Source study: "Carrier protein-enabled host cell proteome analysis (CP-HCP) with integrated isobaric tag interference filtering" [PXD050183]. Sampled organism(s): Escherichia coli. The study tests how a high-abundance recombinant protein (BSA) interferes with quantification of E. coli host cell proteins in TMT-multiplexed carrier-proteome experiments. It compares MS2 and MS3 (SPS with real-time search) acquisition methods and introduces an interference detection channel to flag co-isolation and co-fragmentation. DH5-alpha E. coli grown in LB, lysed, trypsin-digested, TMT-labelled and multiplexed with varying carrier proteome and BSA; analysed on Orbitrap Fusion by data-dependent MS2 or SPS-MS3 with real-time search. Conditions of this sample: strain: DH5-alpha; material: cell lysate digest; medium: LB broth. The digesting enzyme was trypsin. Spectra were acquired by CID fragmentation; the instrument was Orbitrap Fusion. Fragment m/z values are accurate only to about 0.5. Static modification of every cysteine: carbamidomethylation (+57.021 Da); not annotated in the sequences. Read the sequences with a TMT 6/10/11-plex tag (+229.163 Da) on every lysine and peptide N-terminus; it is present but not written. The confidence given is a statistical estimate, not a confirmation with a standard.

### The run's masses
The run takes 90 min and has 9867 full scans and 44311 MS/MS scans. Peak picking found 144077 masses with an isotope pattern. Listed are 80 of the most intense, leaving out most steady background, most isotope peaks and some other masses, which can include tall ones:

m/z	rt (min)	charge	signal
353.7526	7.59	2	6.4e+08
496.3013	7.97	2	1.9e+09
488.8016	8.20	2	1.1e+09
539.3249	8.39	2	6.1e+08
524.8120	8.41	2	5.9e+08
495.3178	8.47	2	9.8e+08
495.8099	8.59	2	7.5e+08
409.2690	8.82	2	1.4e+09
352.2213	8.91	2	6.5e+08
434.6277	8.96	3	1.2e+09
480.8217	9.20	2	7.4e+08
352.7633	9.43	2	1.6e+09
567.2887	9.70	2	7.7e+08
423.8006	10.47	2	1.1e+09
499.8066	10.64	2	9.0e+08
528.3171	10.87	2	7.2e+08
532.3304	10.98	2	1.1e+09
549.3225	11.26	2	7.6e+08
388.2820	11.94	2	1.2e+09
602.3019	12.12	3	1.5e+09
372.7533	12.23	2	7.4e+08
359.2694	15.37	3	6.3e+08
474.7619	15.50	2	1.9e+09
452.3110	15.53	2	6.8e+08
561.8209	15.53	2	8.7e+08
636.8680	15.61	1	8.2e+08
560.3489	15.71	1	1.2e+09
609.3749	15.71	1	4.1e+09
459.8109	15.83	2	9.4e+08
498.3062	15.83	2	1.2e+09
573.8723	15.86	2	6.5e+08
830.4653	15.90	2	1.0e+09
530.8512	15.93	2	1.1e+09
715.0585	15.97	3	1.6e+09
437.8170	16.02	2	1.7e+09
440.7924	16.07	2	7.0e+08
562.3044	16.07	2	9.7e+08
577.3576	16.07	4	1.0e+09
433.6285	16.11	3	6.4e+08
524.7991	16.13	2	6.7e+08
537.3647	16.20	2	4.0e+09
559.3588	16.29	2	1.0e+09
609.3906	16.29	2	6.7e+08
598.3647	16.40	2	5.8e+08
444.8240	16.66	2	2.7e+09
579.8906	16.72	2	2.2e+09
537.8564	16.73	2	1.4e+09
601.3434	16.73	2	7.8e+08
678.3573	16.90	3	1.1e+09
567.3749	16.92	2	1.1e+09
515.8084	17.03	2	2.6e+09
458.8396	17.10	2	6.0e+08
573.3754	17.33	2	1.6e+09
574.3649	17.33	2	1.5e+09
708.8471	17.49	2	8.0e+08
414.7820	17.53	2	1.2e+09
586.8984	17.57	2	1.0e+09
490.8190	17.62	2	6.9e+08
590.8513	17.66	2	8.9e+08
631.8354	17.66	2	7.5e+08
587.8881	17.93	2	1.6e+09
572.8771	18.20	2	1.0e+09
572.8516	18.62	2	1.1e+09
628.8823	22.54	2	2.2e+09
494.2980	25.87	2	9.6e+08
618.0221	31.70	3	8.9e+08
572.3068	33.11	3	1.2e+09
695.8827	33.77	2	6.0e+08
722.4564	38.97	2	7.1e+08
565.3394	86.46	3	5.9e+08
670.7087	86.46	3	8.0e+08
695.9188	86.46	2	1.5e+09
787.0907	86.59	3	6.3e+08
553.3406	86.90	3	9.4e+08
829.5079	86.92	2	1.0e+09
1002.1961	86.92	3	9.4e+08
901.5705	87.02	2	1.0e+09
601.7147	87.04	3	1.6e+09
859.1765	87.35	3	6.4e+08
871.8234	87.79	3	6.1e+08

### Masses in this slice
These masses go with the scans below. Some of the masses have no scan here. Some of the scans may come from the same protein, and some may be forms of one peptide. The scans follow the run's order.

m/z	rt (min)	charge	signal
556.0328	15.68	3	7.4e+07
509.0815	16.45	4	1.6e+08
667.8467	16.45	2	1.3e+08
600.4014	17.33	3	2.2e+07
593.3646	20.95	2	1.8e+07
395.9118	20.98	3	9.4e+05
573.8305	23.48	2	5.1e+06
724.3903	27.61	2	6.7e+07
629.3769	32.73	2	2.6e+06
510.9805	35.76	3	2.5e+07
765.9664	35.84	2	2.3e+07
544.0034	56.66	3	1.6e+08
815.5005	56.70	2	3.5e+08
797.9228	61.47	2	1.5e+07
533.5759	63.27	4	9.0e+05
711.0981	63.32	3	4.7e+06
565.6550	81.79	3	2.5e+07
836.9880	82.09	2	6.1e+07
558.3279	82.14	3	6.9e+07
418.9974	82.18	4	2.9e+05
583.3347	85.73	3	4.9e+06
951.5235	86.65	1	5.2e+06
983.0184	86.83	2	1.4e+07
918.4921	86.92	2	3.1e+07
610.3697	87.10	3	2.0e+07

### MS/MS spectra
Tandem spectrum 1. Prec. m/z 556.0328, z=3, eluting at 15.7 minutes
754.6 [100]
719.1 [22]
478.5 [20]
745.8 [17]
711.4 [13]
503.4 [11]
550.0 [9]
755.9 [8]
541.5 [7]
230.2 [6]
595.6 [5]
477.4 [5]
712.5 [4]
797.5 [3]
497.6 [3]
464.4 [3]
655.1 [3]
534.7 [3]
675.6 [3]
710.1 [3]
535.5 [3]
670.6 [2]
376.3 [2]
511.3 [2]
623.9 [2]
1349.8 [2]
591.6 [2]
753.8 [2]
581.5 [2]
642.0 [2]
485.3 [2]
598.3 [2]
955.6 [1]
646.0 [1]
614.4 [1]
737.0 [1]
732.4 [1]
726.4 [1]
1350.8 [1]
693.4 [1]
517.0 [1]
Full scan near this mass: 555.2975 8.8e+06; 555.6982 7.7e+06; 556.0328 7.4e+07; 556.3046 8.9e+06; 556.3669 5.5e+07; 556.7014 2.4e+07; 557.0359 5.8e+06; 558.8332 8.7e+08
Interpretation: PGTIKPHTK
Estimated confidence: 99%
Assigned peaks:
478.5  b5++
711.4  y4+
550.0  p-H2O+++
595.6  b7++
477.4  y2+
712.5  y4+ M+1
534.7  y5++
670.6  y8++
376.3  y1+
485.3  b3+
598.3  b4+
955.6  b5+

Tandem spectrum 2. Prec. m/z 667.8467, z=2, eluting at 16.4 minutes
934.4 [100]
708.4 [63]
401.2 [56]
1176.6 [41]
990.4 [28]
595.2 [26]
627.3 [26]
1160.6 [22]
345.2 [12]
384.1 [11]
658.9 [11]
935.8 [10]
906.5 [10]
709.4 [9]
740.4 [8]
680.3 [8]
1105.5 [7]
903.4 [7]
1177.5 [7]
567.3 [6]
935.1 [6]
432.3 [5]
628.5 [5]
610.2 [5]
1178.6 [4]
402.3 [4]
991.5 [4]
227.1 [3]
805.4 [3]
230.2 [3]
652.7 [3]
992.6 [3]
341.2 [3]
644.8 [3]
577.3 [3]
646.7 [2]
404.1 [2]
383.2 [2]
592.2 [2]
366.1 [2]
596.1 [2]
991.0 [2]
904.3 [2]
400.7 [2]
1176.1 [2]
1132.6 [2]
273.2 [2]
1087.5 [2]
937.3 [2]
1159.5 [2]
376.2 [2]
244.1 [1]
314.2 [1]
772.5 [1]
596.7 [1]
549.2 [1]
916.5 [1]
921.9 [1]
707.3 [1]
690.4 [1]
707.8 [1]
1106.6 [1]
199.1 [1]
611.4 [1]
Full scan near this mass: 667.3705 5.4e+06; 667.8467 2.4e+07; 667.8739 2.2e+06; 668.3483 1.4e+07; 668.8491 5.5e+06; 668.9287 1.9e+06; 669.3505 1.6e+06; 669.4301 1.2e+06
Interpretation: DSYIPEPER
Estimated confidence: 99%
Assigned peaks:
934.4  b6+
708.4  b4+
401.2  y3+
990.4  y8+
595.2  b3+
627.3  y5+
1160.6  b8+
345.2  b1+
384.1  y3-NH3+
658.9  p-H2O++
906.5  a6+
709.4  b4+ M+1
740.4  y6+
680.3  a4+
903.4  y7+
567.3  a3+
432.3  b2+
610.2  y5-NH3+
402.3  y3+ M+1
805.4  b5+
577.3  b3-H2O+
404.1  a2+
383.2  y3-H2O+
596.1  b3+ M+1
904.3  y7+ M+1
916.5  b6-H2O+

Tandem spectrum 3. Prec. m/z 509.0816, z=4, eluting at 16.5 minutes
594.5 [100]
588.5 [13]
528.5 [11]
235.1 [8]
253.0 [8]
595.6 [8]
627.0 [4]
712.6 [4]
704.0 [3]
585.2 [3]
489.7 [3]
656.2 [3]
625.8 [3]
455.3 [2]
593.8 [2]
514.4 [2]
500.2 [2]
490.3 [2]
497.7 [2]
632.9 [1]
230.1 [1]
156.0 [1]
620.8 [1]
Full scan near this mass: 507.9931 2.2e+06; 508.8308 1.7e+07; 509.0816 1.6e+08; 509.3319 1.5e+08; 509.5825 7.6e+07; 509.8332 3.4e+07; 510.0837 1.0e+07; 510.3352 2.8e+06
Interpretation: GQVLAKPGTIKPH
Estimated confidence: 99%
Assigned peaks:
594.5  b11+++
588.5  b11-H2O+++
528.5  b6++
235.1  y2-H2O+
253.0  y2+
712.6  b10++
489.7  y7++
656.2  b9++
514.4  b3+
156.0  y1+

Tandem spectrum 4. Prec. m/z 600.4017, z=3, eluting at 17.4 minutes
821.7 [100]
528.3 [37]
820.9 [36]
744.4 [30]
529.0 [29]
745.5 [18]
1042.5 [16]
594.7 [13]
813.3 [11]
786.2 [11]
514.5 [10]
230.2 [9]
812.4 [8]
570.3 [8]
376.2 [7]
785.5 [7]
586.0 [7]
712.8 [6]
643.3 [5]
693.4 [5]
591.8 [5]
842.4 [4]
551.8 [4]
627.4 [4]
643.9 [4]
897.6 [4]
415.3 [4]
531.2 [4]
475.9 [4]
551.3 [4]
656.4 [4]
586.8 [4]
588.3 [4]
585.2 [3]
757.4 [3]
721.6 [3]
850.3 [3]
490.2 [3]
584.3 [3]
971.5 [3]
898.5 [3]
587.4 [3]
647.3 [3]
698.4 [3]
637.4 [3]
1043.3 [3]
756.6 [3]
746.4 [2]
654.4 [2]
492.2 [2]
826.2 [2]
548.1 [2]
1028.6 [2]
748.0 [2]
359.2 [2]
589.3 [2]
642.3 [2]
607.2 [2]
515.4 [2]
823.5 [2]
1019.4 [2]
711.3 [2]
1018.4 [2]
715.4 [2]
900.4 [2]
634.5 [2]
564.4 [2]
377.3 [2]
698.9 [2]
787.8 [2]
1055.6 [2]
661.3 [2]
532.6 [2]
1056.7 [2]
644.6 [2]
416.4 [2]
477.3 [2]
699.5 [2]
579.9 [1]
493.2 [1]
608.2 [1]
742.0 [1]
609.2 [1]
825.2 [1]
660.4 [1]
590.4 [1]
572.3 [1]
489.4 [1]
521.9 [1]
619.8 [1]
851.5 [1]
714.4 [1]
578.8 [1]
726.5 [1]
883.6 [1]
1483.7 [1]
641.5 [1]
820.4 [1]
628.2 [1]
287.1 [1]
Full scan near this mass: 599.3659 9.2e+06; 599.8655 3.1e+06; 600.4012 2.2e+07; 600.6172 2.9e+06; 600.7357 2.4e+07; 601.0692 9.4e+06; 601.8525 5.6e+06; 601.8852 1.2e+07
Interpretation: GQVLAKPGTIK
Estimated confidence: 99%
Assigned peaks:
528.3  b6++
744.4  y5+
745.5  y5+ M+1
594.7  p-H2O+++
514.5  b3+
376.2  y1+
643.3  y8++
627.4  b4+
415.3  b2+
551.3  y6++
698.4  b5+
359.2  y1-NH3+
515.4  b3+ M+1
377.3  y1+ M+1
416.4  b2+ M+1
628.2  b4+ M+1

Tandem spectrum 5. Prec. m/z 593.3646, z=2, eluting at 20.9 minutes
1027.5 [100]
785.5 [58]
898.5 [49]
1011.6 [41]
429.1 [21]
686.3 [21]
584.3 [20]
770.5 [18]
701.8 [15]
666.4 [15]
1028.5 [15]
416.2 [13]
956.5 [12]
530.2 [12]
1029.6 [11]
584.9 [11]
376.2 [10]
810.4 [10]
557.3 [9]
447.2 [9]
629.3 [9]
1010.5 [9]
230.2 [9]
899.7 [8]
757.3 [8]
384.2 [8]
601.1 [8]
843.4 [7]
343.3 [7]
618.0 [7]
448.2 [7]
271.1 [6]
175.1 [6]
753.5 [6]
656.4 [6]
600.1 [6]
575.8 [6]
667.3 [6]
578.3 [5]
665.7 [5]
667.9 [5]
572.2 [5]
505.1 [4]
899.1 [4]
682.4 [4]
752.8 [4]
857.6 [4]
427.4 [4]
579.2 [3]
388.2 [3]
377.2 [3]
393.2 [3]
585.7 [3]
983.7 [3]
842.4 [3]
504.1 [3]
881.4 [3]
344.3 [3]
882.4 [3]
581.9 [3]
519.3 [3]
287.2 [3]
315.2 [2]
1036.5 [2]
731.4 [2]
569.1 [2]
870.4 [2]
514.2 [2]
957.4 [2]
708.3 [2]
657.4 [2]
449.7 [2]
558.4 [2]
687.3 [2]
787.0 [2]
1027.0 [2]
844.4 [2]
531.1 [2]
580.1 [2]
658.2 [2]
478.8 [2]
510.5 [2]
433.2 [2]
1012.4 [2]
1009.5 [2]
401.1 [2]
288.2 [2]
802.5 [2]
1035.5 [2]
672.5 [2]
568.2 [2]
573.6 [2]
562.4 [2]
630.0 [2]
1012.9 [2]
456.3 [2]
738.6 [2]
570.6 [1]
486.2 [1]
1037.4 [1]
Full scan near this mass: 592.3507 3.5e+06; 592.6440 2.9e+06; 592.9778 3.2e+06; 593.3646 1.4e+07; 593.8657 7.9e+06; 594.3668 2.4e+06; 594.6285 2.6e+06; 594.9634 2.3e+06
Interpretation: GENVGVLLR
Estimated confidence: 99%
Assigned peaks:
785.5  b6+
898.5  b7+
1011.6  b8+
686.3  b5+
584.3  p-H2O++
770.5  y7+
416.2  b2+
530.2  b3+
557.3  y5+
629.3  b4+
384.2  y3-NH3+
175.1  y1+
753.5  y7-NH3+
656.4  y6+
388.2  a2+
287.2  b1+
657.4  y6+ M+1
558.4  y5+ M+1
687.3  b5+ M+1
531.1  b3+ M+1
1012.4  b8+ M+1

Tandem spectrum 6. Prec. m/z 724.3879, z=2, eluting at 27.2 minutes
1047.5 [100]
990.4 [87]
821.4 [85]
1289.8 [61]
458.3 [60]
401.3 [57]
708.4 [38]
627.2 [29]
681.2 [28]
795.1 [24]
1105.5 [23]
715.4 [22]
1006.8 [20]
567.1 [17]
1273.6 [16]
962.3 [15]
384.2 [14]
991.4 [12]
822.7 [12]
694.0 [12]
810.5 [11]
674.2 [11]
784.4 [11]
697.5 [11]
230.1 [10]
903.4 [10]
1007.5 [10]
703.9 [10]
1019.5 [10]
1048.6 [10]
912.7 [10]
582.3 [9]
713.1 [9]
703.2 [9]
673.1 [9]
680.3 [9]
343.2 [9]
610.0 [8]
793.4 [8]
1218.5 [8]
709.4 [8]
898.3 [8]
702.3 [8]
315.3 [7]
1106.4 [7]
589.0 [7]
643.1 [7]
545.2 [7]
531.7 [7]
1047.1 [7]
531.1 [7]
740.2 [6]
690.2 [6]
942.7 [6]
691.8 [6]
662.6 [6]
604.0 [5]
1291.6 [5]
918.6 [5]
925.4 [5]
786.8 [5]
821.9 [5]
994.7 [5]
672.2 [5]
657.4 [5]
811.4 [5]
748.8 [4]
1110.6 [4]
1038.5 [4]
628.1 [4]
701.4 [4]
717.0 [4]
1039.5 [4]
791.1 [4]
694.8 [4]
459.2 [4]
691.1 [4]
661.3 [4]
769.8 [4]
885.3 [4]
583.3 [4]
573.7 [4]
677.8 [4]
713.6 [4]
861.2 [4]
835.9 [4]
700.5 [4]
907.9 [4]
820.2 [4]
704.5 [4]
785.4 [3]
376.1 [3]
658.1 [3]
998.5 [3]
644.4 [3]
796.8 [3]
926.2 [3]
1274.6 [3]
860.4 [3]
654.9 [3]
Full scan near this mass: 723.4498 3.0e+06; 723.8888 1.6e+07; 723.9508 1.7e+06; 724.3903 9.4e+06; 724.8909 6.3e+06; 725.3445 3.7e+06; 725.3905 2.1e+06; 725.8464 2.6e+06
Relative to scan 2, this peptide measures about 113.08 Da heavier. Shared peaks include that scan's y3+, y5+, y7+ and y8+. Shifted by that mass: scan 2's b1+ to 458.3 (b2+ here), b2+ to 545.2 (b3+ here), b3+ to 708.4 (b4+ here), b4+ to 821.4 (b5+ here), b5+ to 918.6 (b6+ here).
Interpretation: LDSYIPEPER
Estimated confidence: 99%
Assigned peaks:
1047.5  b7+
990.4  y8+
821.4  b5+
458.3  b2+
401.3  y3+
708.4  b4+
627.2  y5+
1105.5  y9+
715.4  p-H2O++
1273.6  b9+
384.2  y3-NH3+
991.4  y8+ M+1
903.4  y7+
1019.5  a7+
1048.6  b7+ M+1
343.2  b1+
793.4  a5+
709.4  b4+ M+1
315.3  a1+
1106.4  y9+ M+1
545.2  b3+
918.6  b6+
628.1  y5+ M+1
459.2  b2+ M+1
1274.6  b9+ M+1

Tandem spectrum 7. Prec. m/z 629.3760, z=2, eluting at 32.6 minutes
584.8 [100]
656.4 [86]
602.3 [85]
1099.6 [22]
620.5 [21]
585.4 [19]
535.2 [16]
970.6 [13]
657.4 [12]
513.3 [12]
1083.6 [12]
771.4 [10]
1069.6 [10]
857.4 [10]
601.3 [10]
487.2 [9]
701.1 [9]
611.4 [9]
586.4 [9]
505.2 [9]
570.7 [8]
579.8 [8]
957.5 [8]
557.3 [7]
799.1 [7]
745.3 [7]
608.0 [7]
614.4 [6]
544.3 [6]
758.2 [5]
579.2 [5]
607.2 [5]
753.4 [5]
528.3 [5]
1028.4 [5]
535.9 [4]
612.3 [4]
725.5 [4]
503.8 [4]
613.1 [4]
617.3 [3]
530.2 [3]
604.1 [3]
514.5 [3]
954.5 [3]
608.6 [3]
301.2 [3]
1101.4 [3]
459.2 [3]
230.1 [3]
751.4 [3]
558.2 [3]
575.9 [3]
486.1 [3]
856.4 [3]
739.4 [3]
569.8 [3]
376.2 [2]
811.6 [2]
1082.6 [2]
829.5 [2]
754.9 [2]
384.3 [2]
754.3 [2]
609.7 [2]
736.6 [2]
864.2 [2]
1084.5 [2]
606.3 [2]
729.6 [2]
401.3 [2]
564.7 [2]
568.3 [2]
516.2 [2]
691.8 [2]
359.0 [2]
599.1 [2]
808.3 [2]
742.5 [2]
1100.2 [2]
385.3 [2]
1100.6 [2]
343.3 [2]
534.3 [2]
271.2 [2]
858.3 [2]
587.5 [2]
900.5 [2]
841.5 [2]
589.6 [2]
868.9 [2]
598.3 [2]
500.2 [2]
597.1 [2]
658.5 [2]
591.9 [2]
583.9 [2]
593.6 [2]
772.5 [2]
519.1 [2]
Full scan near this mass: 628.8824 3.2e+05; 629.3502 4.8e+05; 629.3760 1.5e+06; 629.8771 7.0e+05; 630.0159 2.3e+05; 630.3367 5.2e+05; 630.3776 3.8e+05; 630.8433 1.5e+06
Against scan 5, the neutral mass is about 72.02 Da heavier. Recurring here: that scan's y5+ and y6+. Shifted by that mass: scan 5's b3+ to 602.3 (b4+ here), b5+ to 758.2 (b6+ here), b6+ to 857.4 (b7+ here), b7+ to 970.6 (b8+ here), b8+ to 1083.6 (b9+ here).
Interpretation: AGEN[Deamidated]VGVLLR
Estimated confidence: 99%
Assigned peaks:
656.4  y6+
602.3  b4+
620.5  p-H2O++
970.6  b8+
657.4  y6+ M+1
1083.6  b9+
771.4  y7+
857.4  b7+
487.2  b3+
957.5  y9+
557.3  y5+
758.2  b6+
753.4  y7-H2O+
301.2  b1+
459.2  a3+
558.2  y5+ M+1
384.3  y3-NH3+
754.3  y7-H2O+ M+1
1084.5  b9+ M+1
858.3  b7+ M+1
772.5  y7+ M+1

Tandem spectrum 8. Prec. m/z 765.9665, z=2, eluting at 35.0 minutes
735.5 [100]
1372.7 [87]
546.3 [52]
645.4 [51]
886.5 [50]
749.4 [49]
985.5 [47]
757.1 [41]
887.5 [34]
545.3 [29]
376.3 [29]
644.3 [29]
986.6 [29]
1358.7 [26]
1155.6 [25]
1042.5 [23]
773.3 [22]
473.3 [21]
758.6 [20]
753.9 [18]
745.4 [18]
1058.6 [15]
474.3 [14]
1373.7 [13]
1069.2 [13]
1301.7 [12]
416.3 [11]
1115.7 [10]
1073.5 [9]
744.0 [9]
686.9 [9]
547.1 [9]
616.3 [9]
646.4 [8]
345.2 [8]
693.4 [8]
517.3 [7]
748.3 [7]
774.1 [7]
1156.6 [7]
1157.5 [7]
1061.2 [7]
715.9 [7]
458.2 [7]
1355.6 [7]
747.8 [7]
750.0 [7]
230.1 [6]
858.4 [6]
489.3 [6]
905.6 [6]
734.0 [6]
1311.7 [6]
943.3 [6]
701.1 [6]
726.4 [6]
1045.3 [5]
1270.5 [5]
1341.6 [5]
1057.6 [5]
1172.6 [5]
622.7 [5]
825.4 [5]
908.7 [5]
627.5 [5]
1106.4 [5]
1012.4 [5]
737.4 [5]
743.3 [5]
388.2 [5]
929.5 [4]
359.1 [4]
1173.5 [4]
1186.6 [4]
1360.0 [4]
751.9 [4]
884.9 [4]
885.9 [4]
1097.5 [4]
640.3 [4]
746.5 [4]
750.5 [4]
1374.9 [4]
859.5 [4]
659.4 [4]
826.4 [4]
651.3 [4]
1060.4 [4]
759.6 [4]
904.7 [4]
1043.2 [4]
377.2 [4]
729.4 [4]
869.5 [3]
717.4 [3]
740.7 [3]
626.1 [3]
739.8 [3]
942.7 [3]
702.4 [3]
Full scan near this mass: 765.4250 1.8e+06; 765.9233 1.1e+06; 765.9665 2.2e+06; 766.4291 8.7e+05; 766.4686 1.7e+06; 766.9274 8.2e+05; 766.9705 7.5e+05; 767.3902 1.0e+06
Interpretation: GEEVEIVGIK
Estimated confidence: 99%
Assigned peaks:
546.3  y3+
645.4  y4+
886.5  b6+
985.5  b7+
757.1  p-H2O++
887.5  y6+
545.3  b3+
376.3  y1+
644.3  b4+
986.6  y7+
1155.6  b9+
1042.5  b8+
773.3  b5+
758.6  y5+
416.3  b2+
1115.7  y8+
616.3  a4+
646.4  y4+ M+1
517.3  a3+
774.1  b5+ M+1
1156.6  b9+ M+1
858.4  a6+
489.3  y2+
388.2  a2+
759.6  y5+ M+1
377.2  y1+ M+1
869.5  y6-H2O+

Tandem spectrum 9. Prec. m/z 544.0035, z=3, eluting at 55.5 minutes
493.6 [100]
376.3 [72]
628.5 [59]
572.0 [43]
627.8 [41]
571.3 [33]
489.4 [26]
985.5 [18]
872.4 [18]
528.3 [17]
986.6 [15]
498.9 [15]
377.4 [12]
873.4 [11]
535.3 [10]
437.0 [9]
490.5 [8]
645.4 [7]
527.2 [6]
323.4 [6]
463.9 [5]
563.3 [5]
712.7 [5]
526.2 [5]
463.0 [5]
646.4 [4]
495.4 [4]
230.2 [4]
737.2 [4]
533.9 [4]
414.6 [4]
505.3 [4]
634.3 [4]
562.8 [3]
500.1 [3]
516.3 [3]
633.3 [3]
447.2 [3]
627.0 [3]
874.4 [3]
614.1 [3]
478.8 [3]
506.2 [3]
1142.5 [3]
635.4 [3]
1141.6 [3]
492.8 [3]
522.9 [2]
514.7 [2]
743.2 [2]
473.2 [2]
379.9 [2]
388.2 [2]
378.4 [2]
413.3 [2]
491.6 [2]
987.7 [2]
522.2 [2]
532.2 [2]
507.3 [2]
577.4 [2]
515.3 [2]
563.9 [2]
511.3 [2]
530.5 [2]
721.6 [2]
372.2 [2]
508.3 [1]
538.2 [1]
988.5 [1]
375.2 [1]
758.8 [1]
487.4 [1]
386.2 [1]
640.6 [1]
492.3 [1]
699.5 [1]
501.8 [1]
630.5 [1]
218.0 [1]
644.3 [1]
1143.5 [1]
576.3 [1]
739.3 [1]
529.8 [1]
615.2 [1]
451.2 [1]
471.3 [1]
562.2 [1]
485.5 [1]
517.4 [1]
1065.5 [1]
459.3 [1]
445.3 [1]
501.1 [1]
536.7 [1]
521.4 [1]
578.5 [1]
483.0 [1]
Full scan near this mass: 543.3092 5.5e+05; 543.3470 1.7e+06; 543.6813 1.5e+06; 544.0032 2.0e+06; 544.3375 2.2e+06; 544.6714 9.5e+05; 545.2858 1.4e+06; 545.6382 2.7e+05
Compared with scan 8, the neutral mass is about 99.07 Da heavier. Shared peaks include that scan's y1+, y2+ and y4+. Moved by the same mass: scan 8's b4+ to 743.2 (b5+ here), b5+ to 872.4 (b6+ here), b6+ to 985.5 (b7+ here), b8+ to 1141.6 (b9+ here).
Interpretation: VGEEVEIVGIK
Estimated confidence: 99%
Assigned peaks:
493.6  b7++ or y7++
376.3  y1+
627.8  b10++
571.3  b9++
489.4  y2+
985.5  b7+
872.4  b6+
528.3  y3-H2O+
377.4  y1+ M+1
873.4  b6+ M+1
437.0  b6++
490.5  y2+ M+1
645.4  y4+
533.9  b8-H2O++
1141.6  b9+
743.2  b5+

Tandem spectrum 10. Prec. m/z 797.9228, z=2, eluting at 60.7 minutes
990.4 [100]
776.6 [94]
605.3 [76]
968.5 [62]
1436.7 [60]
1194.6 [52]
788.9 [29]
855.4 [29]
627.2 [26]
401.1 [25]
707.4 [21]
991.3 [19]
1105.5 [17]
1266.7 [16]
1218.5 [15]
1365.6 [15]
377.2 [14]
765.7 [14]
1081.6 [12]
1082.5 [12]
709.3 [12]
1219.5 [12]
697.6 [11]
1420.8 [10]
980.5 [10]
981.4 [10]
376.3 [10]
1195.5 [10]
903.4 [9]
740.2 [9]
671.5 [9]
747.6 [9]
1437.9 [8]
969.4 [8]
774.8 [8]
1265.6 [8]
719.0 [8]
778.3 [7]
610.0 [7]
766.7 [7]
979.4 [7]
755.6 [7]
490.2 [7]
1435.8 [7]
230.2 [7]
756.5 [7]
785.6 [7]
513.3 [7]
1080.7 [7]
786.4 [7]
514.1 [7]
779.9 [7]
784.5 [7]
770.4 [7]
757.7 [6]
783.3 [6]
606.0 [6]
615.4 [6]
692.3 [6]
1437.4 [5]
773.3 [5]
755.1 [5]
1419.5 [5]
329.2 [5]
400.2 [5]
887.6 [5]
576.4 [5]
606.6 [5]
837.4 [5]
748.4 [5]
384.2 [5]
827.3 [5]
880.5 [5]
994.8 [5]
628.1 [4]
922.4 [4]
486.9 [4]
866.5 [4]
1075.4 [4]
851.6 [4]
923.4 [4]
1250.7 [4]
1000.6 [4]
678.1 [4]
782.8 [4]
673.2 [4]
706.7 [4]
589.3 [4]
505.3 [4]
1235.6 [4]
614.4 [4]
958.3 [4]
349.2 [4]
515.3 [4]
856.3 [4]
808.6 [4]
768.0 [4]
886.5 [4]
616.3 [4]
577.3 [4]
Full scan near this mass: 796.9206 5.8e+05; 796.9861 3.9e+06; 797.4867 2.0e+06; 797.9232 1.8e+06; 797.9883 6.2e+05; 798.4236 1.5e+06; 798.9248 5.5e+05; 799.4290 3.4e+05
Against scan 6, the neutral mass is about 147.07 Da heavier. Recurring here: that scan's y3+, y5+, y7+, y8+ and y9+. Moved by the same mass: scan 6's b1+ to 490.2 (b2+ here), b2+ to 605.3 (b3+ here), b3+ to 692.3 (b4+ here), b4+ to 855.4 (b5+ here), b5+ to 968.5 (b6+ here).
Interpretation: FLDSYIPEPER
Estimated confidence: 99%
Assigned peaks:
990.4  y8+
605.3  b3+
968.5  b6+
1194.6  b8+
788.9  p-H2O++
855.4  b5+
627.2  y5+
401.1  y3+
991.3  y8+ M+1
1105.5  y9+
1218.5  y10+
377.2  b1+
1219.5  y10+ M+1
1195.5  b8+ M+1
903.4  y7+
969.4  b6+ M+1
490.2  b2+
513.3  y4-NH3+
692.3  b4+
837.4  b5-H2O+
384.2  y3-NH3+
628.1  y5+ M+1
349.2  a1+
856.3  b5+ M+1
886.5  y7-NH3+

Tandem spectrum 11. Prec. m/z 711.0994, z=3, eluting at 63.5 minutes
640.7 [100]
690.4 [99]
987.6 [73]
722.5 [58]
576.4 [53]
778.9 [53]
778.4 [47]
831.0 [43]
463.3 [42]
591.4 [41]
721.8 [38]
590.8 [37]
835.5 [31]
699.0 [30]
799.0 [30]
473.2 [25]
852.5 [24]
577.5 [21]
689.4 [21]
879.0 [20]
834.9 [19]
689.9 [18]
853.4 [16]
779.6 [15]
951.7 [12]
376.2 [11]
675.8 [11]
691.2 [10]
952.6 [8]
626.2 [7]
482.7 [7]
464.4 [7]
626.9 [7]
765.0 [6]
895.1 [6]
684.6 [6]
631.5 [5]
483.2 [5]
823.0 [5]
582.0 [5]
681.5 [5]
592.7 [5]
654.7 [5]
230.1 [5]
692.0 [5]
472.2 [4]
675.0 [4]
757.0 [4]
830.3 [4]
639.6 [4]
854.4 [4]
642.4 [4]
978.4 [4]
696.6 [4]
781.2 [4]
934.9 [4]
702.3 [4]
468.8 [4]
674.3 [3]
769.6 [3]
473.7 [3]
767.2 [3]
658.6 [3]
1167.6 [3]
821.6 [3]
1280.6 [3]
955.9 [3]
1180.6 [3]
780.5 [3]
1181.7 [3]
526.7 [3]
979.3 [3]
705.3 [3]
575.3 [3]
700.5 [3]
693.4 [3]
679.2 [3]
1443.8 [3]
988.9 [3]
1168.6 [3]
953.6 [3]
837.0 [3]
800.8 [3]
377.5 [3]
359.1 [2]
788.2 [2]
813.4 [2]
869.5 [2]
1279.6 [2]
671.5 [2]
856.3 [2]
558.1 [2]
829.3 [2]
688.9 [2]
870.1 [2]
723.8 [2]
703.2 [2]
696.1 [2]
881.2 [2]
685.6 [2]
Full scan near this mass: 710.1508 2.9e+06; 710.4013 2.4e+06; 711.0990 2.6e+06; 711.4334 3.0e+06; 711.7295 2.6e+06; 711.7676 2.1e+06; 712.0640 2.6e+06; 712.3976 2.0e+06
Interpretation: TKFESEVYILSK
Estimated confidence: 99%
Assigned peaks:
640.7  b7++
722.5  y10++
576.4  y3+
778.4  b9++
463.3  y2+
721.8  b8++
590.8  b6++
835.5  b3+
852.5  y5+
577.5  y3+ M+1
689.4  y4+
879.0  b11++
834.9  b10++
853.4  y5+ M+1
951.7  y6+
376.2  y1+
952.6  y6+ M+1
464.4  y2+ M+1
1167.6  y8+
1180.6  b6+
1443.8  y10+
1168.6  y8+ M+1

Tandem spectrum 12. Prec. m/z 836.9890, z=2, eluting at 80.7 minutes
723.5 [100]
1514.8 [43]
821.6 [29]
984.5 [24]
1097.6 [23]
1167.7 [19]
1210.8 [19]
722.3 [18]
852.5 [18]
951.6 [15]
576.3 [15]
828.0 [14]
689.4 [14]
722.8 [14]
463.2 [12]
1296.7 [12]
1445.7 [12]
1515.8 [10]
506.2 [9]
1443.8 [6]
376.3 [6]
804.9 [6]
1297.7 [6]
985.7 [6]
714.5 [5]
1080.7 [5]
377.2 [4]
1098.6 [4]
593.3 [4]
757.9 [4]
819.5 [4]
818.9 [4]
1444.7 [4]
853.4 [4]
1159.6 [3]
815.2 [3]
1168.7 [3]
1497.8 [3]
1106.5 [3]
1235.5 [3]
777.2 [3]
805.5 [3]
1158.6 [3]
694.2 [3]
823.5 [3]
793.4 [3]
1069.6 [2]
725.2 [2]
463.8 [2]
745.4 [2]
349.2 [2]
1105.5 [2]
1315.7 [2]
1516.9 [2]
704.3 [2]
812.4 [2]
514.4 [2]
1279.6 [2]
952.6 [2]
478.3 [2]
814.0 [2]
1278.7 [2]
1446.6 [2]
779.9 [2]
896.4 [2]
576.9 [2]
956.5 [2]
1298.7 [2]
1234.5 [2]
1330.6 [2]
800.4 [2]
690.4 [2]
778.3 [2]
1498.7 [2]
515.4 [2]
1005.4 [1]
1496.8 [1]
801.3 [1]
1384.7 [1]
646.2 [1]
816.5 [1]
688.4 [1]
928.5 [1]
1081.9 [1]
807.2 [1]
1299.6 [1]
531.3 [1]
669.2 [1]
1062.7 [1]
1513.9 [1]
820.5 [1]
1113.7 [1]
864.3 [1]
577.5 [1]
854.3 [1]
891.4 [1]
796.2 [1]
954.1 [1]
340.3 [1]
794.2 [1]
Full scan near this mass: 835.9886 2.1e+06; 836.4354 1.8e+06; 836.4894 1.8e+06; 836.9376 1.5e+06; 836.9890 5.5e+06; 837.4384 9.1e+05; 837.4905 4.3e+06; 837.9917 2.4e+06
Compared with scan 11, the neutral mass is about 458.31 Da lighter. The peaks in common include that scan's y1+, y2+, y3+, y4+, y5+, y6+ and y8+. Moved by the same mass: scan 11's b3+ to 377.2 (b1+ here), b6+ to 722.3 (b4+ here).
Interpretation: FESEVYILSK
Estimated confidence: 99%
Assigned peaks:
821.6  b5+
984.5  b6+
1097.6  b7+
1167.7  y8+
1210.8  b8+
722.3  b4+
852.5  y5+
951.6  y6+
576.3  y3+
828.0  p-H2O++
689.4  y4+
463.2  y2+
1296.7  y9+
506.2  b2+
376.3  y1+
1297.7  b9+
1080.7  y7+
377.2  b1+
1098.6  b7+ M+1
593.3  b3+
853.4  y5+ M+1
1168.7  y8+ M+1
793.4  a5+
1069.6  a7+
349.2  a1+
952.6  y6+ M+1
1298.7  b9+ M+1
690.4  y4+ M+1
1081.9  y7+ M+1

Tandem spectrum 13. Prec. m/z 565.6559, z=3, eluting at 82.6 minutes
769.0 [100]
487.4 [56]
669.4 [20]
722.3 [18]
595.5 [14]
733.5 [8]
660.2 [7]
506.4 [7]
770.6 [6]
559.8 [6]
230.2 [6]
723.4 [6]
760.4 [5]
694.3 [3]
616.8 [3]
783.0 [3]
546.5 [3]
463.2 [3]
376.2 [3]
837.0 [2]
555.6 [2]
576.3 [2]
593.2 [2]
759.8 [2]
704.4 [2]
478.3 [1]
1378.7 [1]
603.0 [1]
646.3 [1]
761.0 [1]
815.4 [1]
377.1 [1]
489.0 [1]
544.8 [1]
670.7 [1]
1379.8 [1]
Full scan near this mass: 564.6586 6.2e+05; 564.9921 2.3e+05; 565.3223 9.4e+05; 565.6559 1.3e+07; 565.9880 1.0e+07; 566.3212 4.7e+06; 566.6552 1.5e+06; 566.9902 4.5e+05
Interpretation: unidentified

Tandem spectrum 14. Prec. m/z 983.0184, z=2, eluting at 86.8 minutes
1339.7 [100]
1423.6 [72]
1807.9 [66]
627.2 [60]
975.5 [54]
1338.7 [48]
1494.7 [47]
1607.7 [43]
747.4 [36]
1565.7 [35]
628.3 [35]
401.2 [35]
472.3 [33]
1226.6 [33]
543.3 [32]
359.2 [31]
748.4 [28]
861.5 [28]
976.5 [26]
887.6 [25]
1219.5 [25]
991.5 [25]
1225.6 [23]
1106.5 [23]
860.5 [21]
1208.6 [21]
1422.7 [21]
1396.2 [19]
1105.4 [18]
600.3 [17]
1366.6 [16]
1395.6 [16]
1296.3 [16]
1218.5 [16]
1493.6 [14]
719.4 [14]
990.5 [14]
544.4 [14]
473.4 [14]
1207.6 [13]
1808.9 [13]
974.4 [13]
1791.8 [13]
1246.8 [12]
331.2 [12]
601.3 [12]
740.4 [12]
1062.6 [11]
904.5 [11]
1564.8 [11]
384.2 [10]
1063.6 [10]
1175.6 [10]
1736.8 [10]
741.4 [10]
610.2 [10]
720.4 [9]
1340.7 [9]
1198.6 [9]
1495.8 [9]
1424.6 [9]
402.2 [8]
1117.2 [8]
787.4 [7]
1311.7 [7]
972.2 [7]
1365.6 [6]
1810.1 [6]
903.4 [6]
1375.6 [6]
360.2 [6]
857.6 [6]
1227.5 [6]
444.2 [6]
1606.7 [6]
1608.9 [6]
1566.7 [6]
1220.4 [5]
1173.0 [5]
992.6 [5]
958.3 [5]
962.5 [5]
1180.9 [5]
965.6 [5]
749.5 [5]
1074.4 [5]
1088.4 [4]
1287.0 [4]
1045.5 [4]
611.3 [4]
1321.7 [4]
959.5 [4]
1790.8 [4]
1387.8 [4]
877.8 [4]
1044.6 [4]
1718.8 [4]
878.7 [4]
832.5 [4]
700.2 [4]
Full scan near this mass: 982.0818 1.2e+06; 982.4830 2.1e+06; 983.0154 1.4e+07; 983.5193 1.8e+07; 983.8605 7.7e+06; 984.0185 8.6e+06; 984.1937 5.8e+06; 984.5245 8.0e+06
Against scan 10, the neutral mass is about 370.19 Da heavier. Recurring here: that scan's y3+, y5+, y7+, y8+, y9+ and y10+. Moved by the same mass: scan 10's b1+ to 747.4 (b5+ here), b2+ to 860.5 (b6+ here), b3+ to 975.5 (b7+ here), b4+ to 1062.6 (b8+ here), b5+ to 1225.6 (b9+ here).
Interpretation: ELAGFLDSYIPEPER
Estimated confidence: 99%
Assigned peaks:
627.2  y5+
975.5  b7+
1338.7  b10+
747.4  b5+
401.2  y3+
472.3  b2+
543.3  b3+
359.2  b1+
976.5  b7+ M+1
1225.6  b9+
860.5  b6+
1422.7  y12+
1105.4  y9+
600.3  b4+
1218.5  y10+
1493.6  y13+
719.4  a5+
990.5  y8+
544.4  b3+ M+1
473.4  b2+ M+1
1207.6  b9-H2O+
331.2  a1+
740.4  y6+
1062.6  b8+
1564.8  b12+
384.2  y3-NH3+
610.2  y5-NH3+ or y10++
402.2  y3+ M+1
1365.6  y11+
903.4  y7+
360.2  b1+ M+1
444.2  a2+
1606.7  y14+
1088.4  y9-NH3+
1045.5  b8-NH3+
1790.8  b14+
1044.6  b8-H2O+
832.5  a6+

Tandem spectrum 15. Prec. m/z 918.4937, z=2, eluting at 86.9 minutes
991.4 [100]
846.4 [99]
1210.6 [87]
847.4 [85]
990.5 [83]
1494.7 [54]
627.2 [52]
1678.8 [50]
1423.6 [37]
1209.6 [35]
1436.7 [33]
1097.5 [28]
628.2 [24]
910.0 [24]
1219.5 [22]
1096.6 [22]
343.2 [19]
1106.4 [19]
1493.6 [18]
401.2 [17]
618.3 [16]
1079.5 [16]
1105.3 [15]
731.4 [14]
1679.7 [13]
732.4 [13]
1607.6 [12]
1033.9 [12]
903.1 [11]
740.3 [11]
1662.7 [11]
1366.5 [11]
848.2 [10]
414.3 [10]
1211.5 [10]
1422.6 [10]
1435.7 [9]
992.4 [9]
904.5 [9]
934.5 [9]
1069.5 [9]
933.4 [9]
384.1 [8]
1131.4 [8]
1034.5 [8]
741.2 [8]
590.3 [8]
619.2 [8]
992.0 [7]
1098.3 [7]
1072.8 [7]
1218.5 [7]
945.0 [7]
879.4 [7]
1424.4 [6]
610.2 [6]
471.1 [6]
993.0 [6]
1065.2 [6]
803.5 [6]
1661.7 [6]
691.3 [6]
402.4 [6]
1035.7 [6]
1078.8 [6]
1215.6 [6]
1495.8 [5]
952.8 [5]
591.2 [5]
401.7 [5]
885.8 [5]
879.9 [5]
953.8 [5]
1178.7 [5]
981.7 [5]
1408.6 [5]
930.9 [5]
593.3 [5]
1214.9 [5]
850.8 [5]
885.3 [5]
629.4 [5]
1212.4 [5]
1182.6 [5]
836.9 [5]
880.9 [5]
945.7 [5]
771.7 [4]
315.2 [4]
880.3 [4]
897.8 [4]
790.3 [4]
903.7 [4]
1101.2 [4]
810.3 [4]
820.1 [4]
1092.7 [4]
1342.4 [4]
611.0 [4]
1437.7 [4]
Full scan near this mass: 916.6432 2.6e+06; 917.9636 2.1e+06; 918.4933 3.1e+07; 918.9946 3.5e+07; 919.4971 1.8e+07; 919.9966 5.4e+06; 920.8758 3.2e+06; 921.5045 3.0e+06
Relative to scan 14, the neutral mass is about 129.05 Da lighter. Recurring here: that scan's y3+, y5+, y6+, y8+, y10+, y12+ and y13+. Moved by the same mass: scan 14's b2+ to 343.2 (b1+ here), b3+ to 414.3 (b2+ here), b5+ to 618.3 (b4+ here), b6+ to 731.4 (b5+ here), b7+ to 846.4 (b6+ here).
Interpretation: LAGFLDSYIPEPER
Estimated confidence: 99%
Assigned peaks:
846.4  b6+
990.5  y8+
627.2  y5+
1209.6  b9+
628.2  y5+ M+1
1096.6  b8+
343.2  b1+
1493.6  y13+
401.2  y3+
618.3  b4+
731.4  b5+
740.3  y6+
414.3  b2+
1422.6  y12+
1435.7  b11+
933.4  b7+
384.1  y3-NH3+
590.3  a4+
619.2  b4+ M+1
1218.5  y10+
1661.7  b13+
315.2  a1+

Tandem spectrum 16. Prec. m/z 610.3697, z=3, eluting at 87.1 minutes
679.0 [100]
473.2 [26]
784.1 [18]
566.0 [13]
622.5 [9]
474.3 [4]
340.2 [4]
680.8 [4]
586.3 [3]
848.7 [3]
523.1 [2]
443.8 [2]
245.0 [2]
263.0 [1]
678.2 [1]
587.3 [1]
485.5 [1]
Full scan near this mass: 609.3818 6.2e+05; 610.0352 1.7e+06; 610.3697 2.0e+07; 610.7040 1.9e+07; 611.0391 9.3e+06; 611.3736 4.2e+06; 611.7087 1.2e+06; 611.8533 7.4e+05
Interpretation: AIDKPFLLPIED
Estimated confidence: 99%
Assigned peaks:
679.0  b8++
473.2  y4+
784.1  b10++
566.0  b6++
622.5  b7++
474.3  y4+ M+1
586.3  y5+
848.7  b11++
263.0  y2+
587.3  y5+ M+1

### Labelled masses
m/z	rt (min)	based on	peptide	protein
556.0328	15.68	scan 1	PGTIKPHTK	tufA
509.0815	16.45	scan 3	GQVLAKPGTIKPH	tufA
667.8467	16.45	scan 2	DSYIPEPER	tufA
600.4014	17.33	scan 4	GQVLAKPGTIK	tufA
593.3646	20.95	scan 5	GENVGVLLR	tufA
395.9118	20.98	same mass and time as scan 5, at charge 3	GENVGVLLR	tufA
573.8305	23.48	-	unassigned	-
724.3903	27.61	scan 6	LDSYIPEPER	tufA
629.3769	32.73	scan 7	AGEN[Deamidated]VGVLLR	tufA
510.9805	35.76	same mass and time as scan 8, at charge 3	GEEVEIVGIK	tufA
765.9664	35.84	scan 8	GEEVEIVGIK	tufA
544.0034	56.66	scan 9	VGEEVEIVGIK	tufA
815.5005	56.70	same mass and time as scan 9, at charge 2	VGEEVEIVGIK	tufA
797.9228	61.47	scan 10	FLDSYIPEPER	tufA
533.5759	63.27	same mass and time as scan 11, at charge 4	TKFESEVYILSK	tufA
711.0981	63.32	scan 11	TKFESEVYILSK	tufA
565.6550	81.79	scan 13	unassigned	-
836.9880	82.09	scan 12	FESEVYILSK	tufA
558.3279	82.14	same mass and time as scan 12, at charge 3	FESEVYILSK	tufA
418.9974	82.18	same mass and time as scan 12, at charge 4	FESEVYILSK	tufA
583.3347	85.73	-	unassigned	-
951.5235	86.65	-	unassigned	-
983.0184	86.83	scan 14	ELAGFLDSYIPEPER	tufA
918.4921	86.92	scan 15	LAGFLDSYIPEPER	tufA
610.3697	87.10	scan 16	AIDKPFLLPIED	tufA

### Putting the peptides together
- Scans 1, 2, 3, 4, 5, 6, 7, 8, 9, 10, 11, 12, 14, 15 and 16: 15 peptides of Elongation factor Tu (tufA, P0A6N3). These scans cover residues 191-217, 239-249, 271-280 and 290-314 of its 394 residues.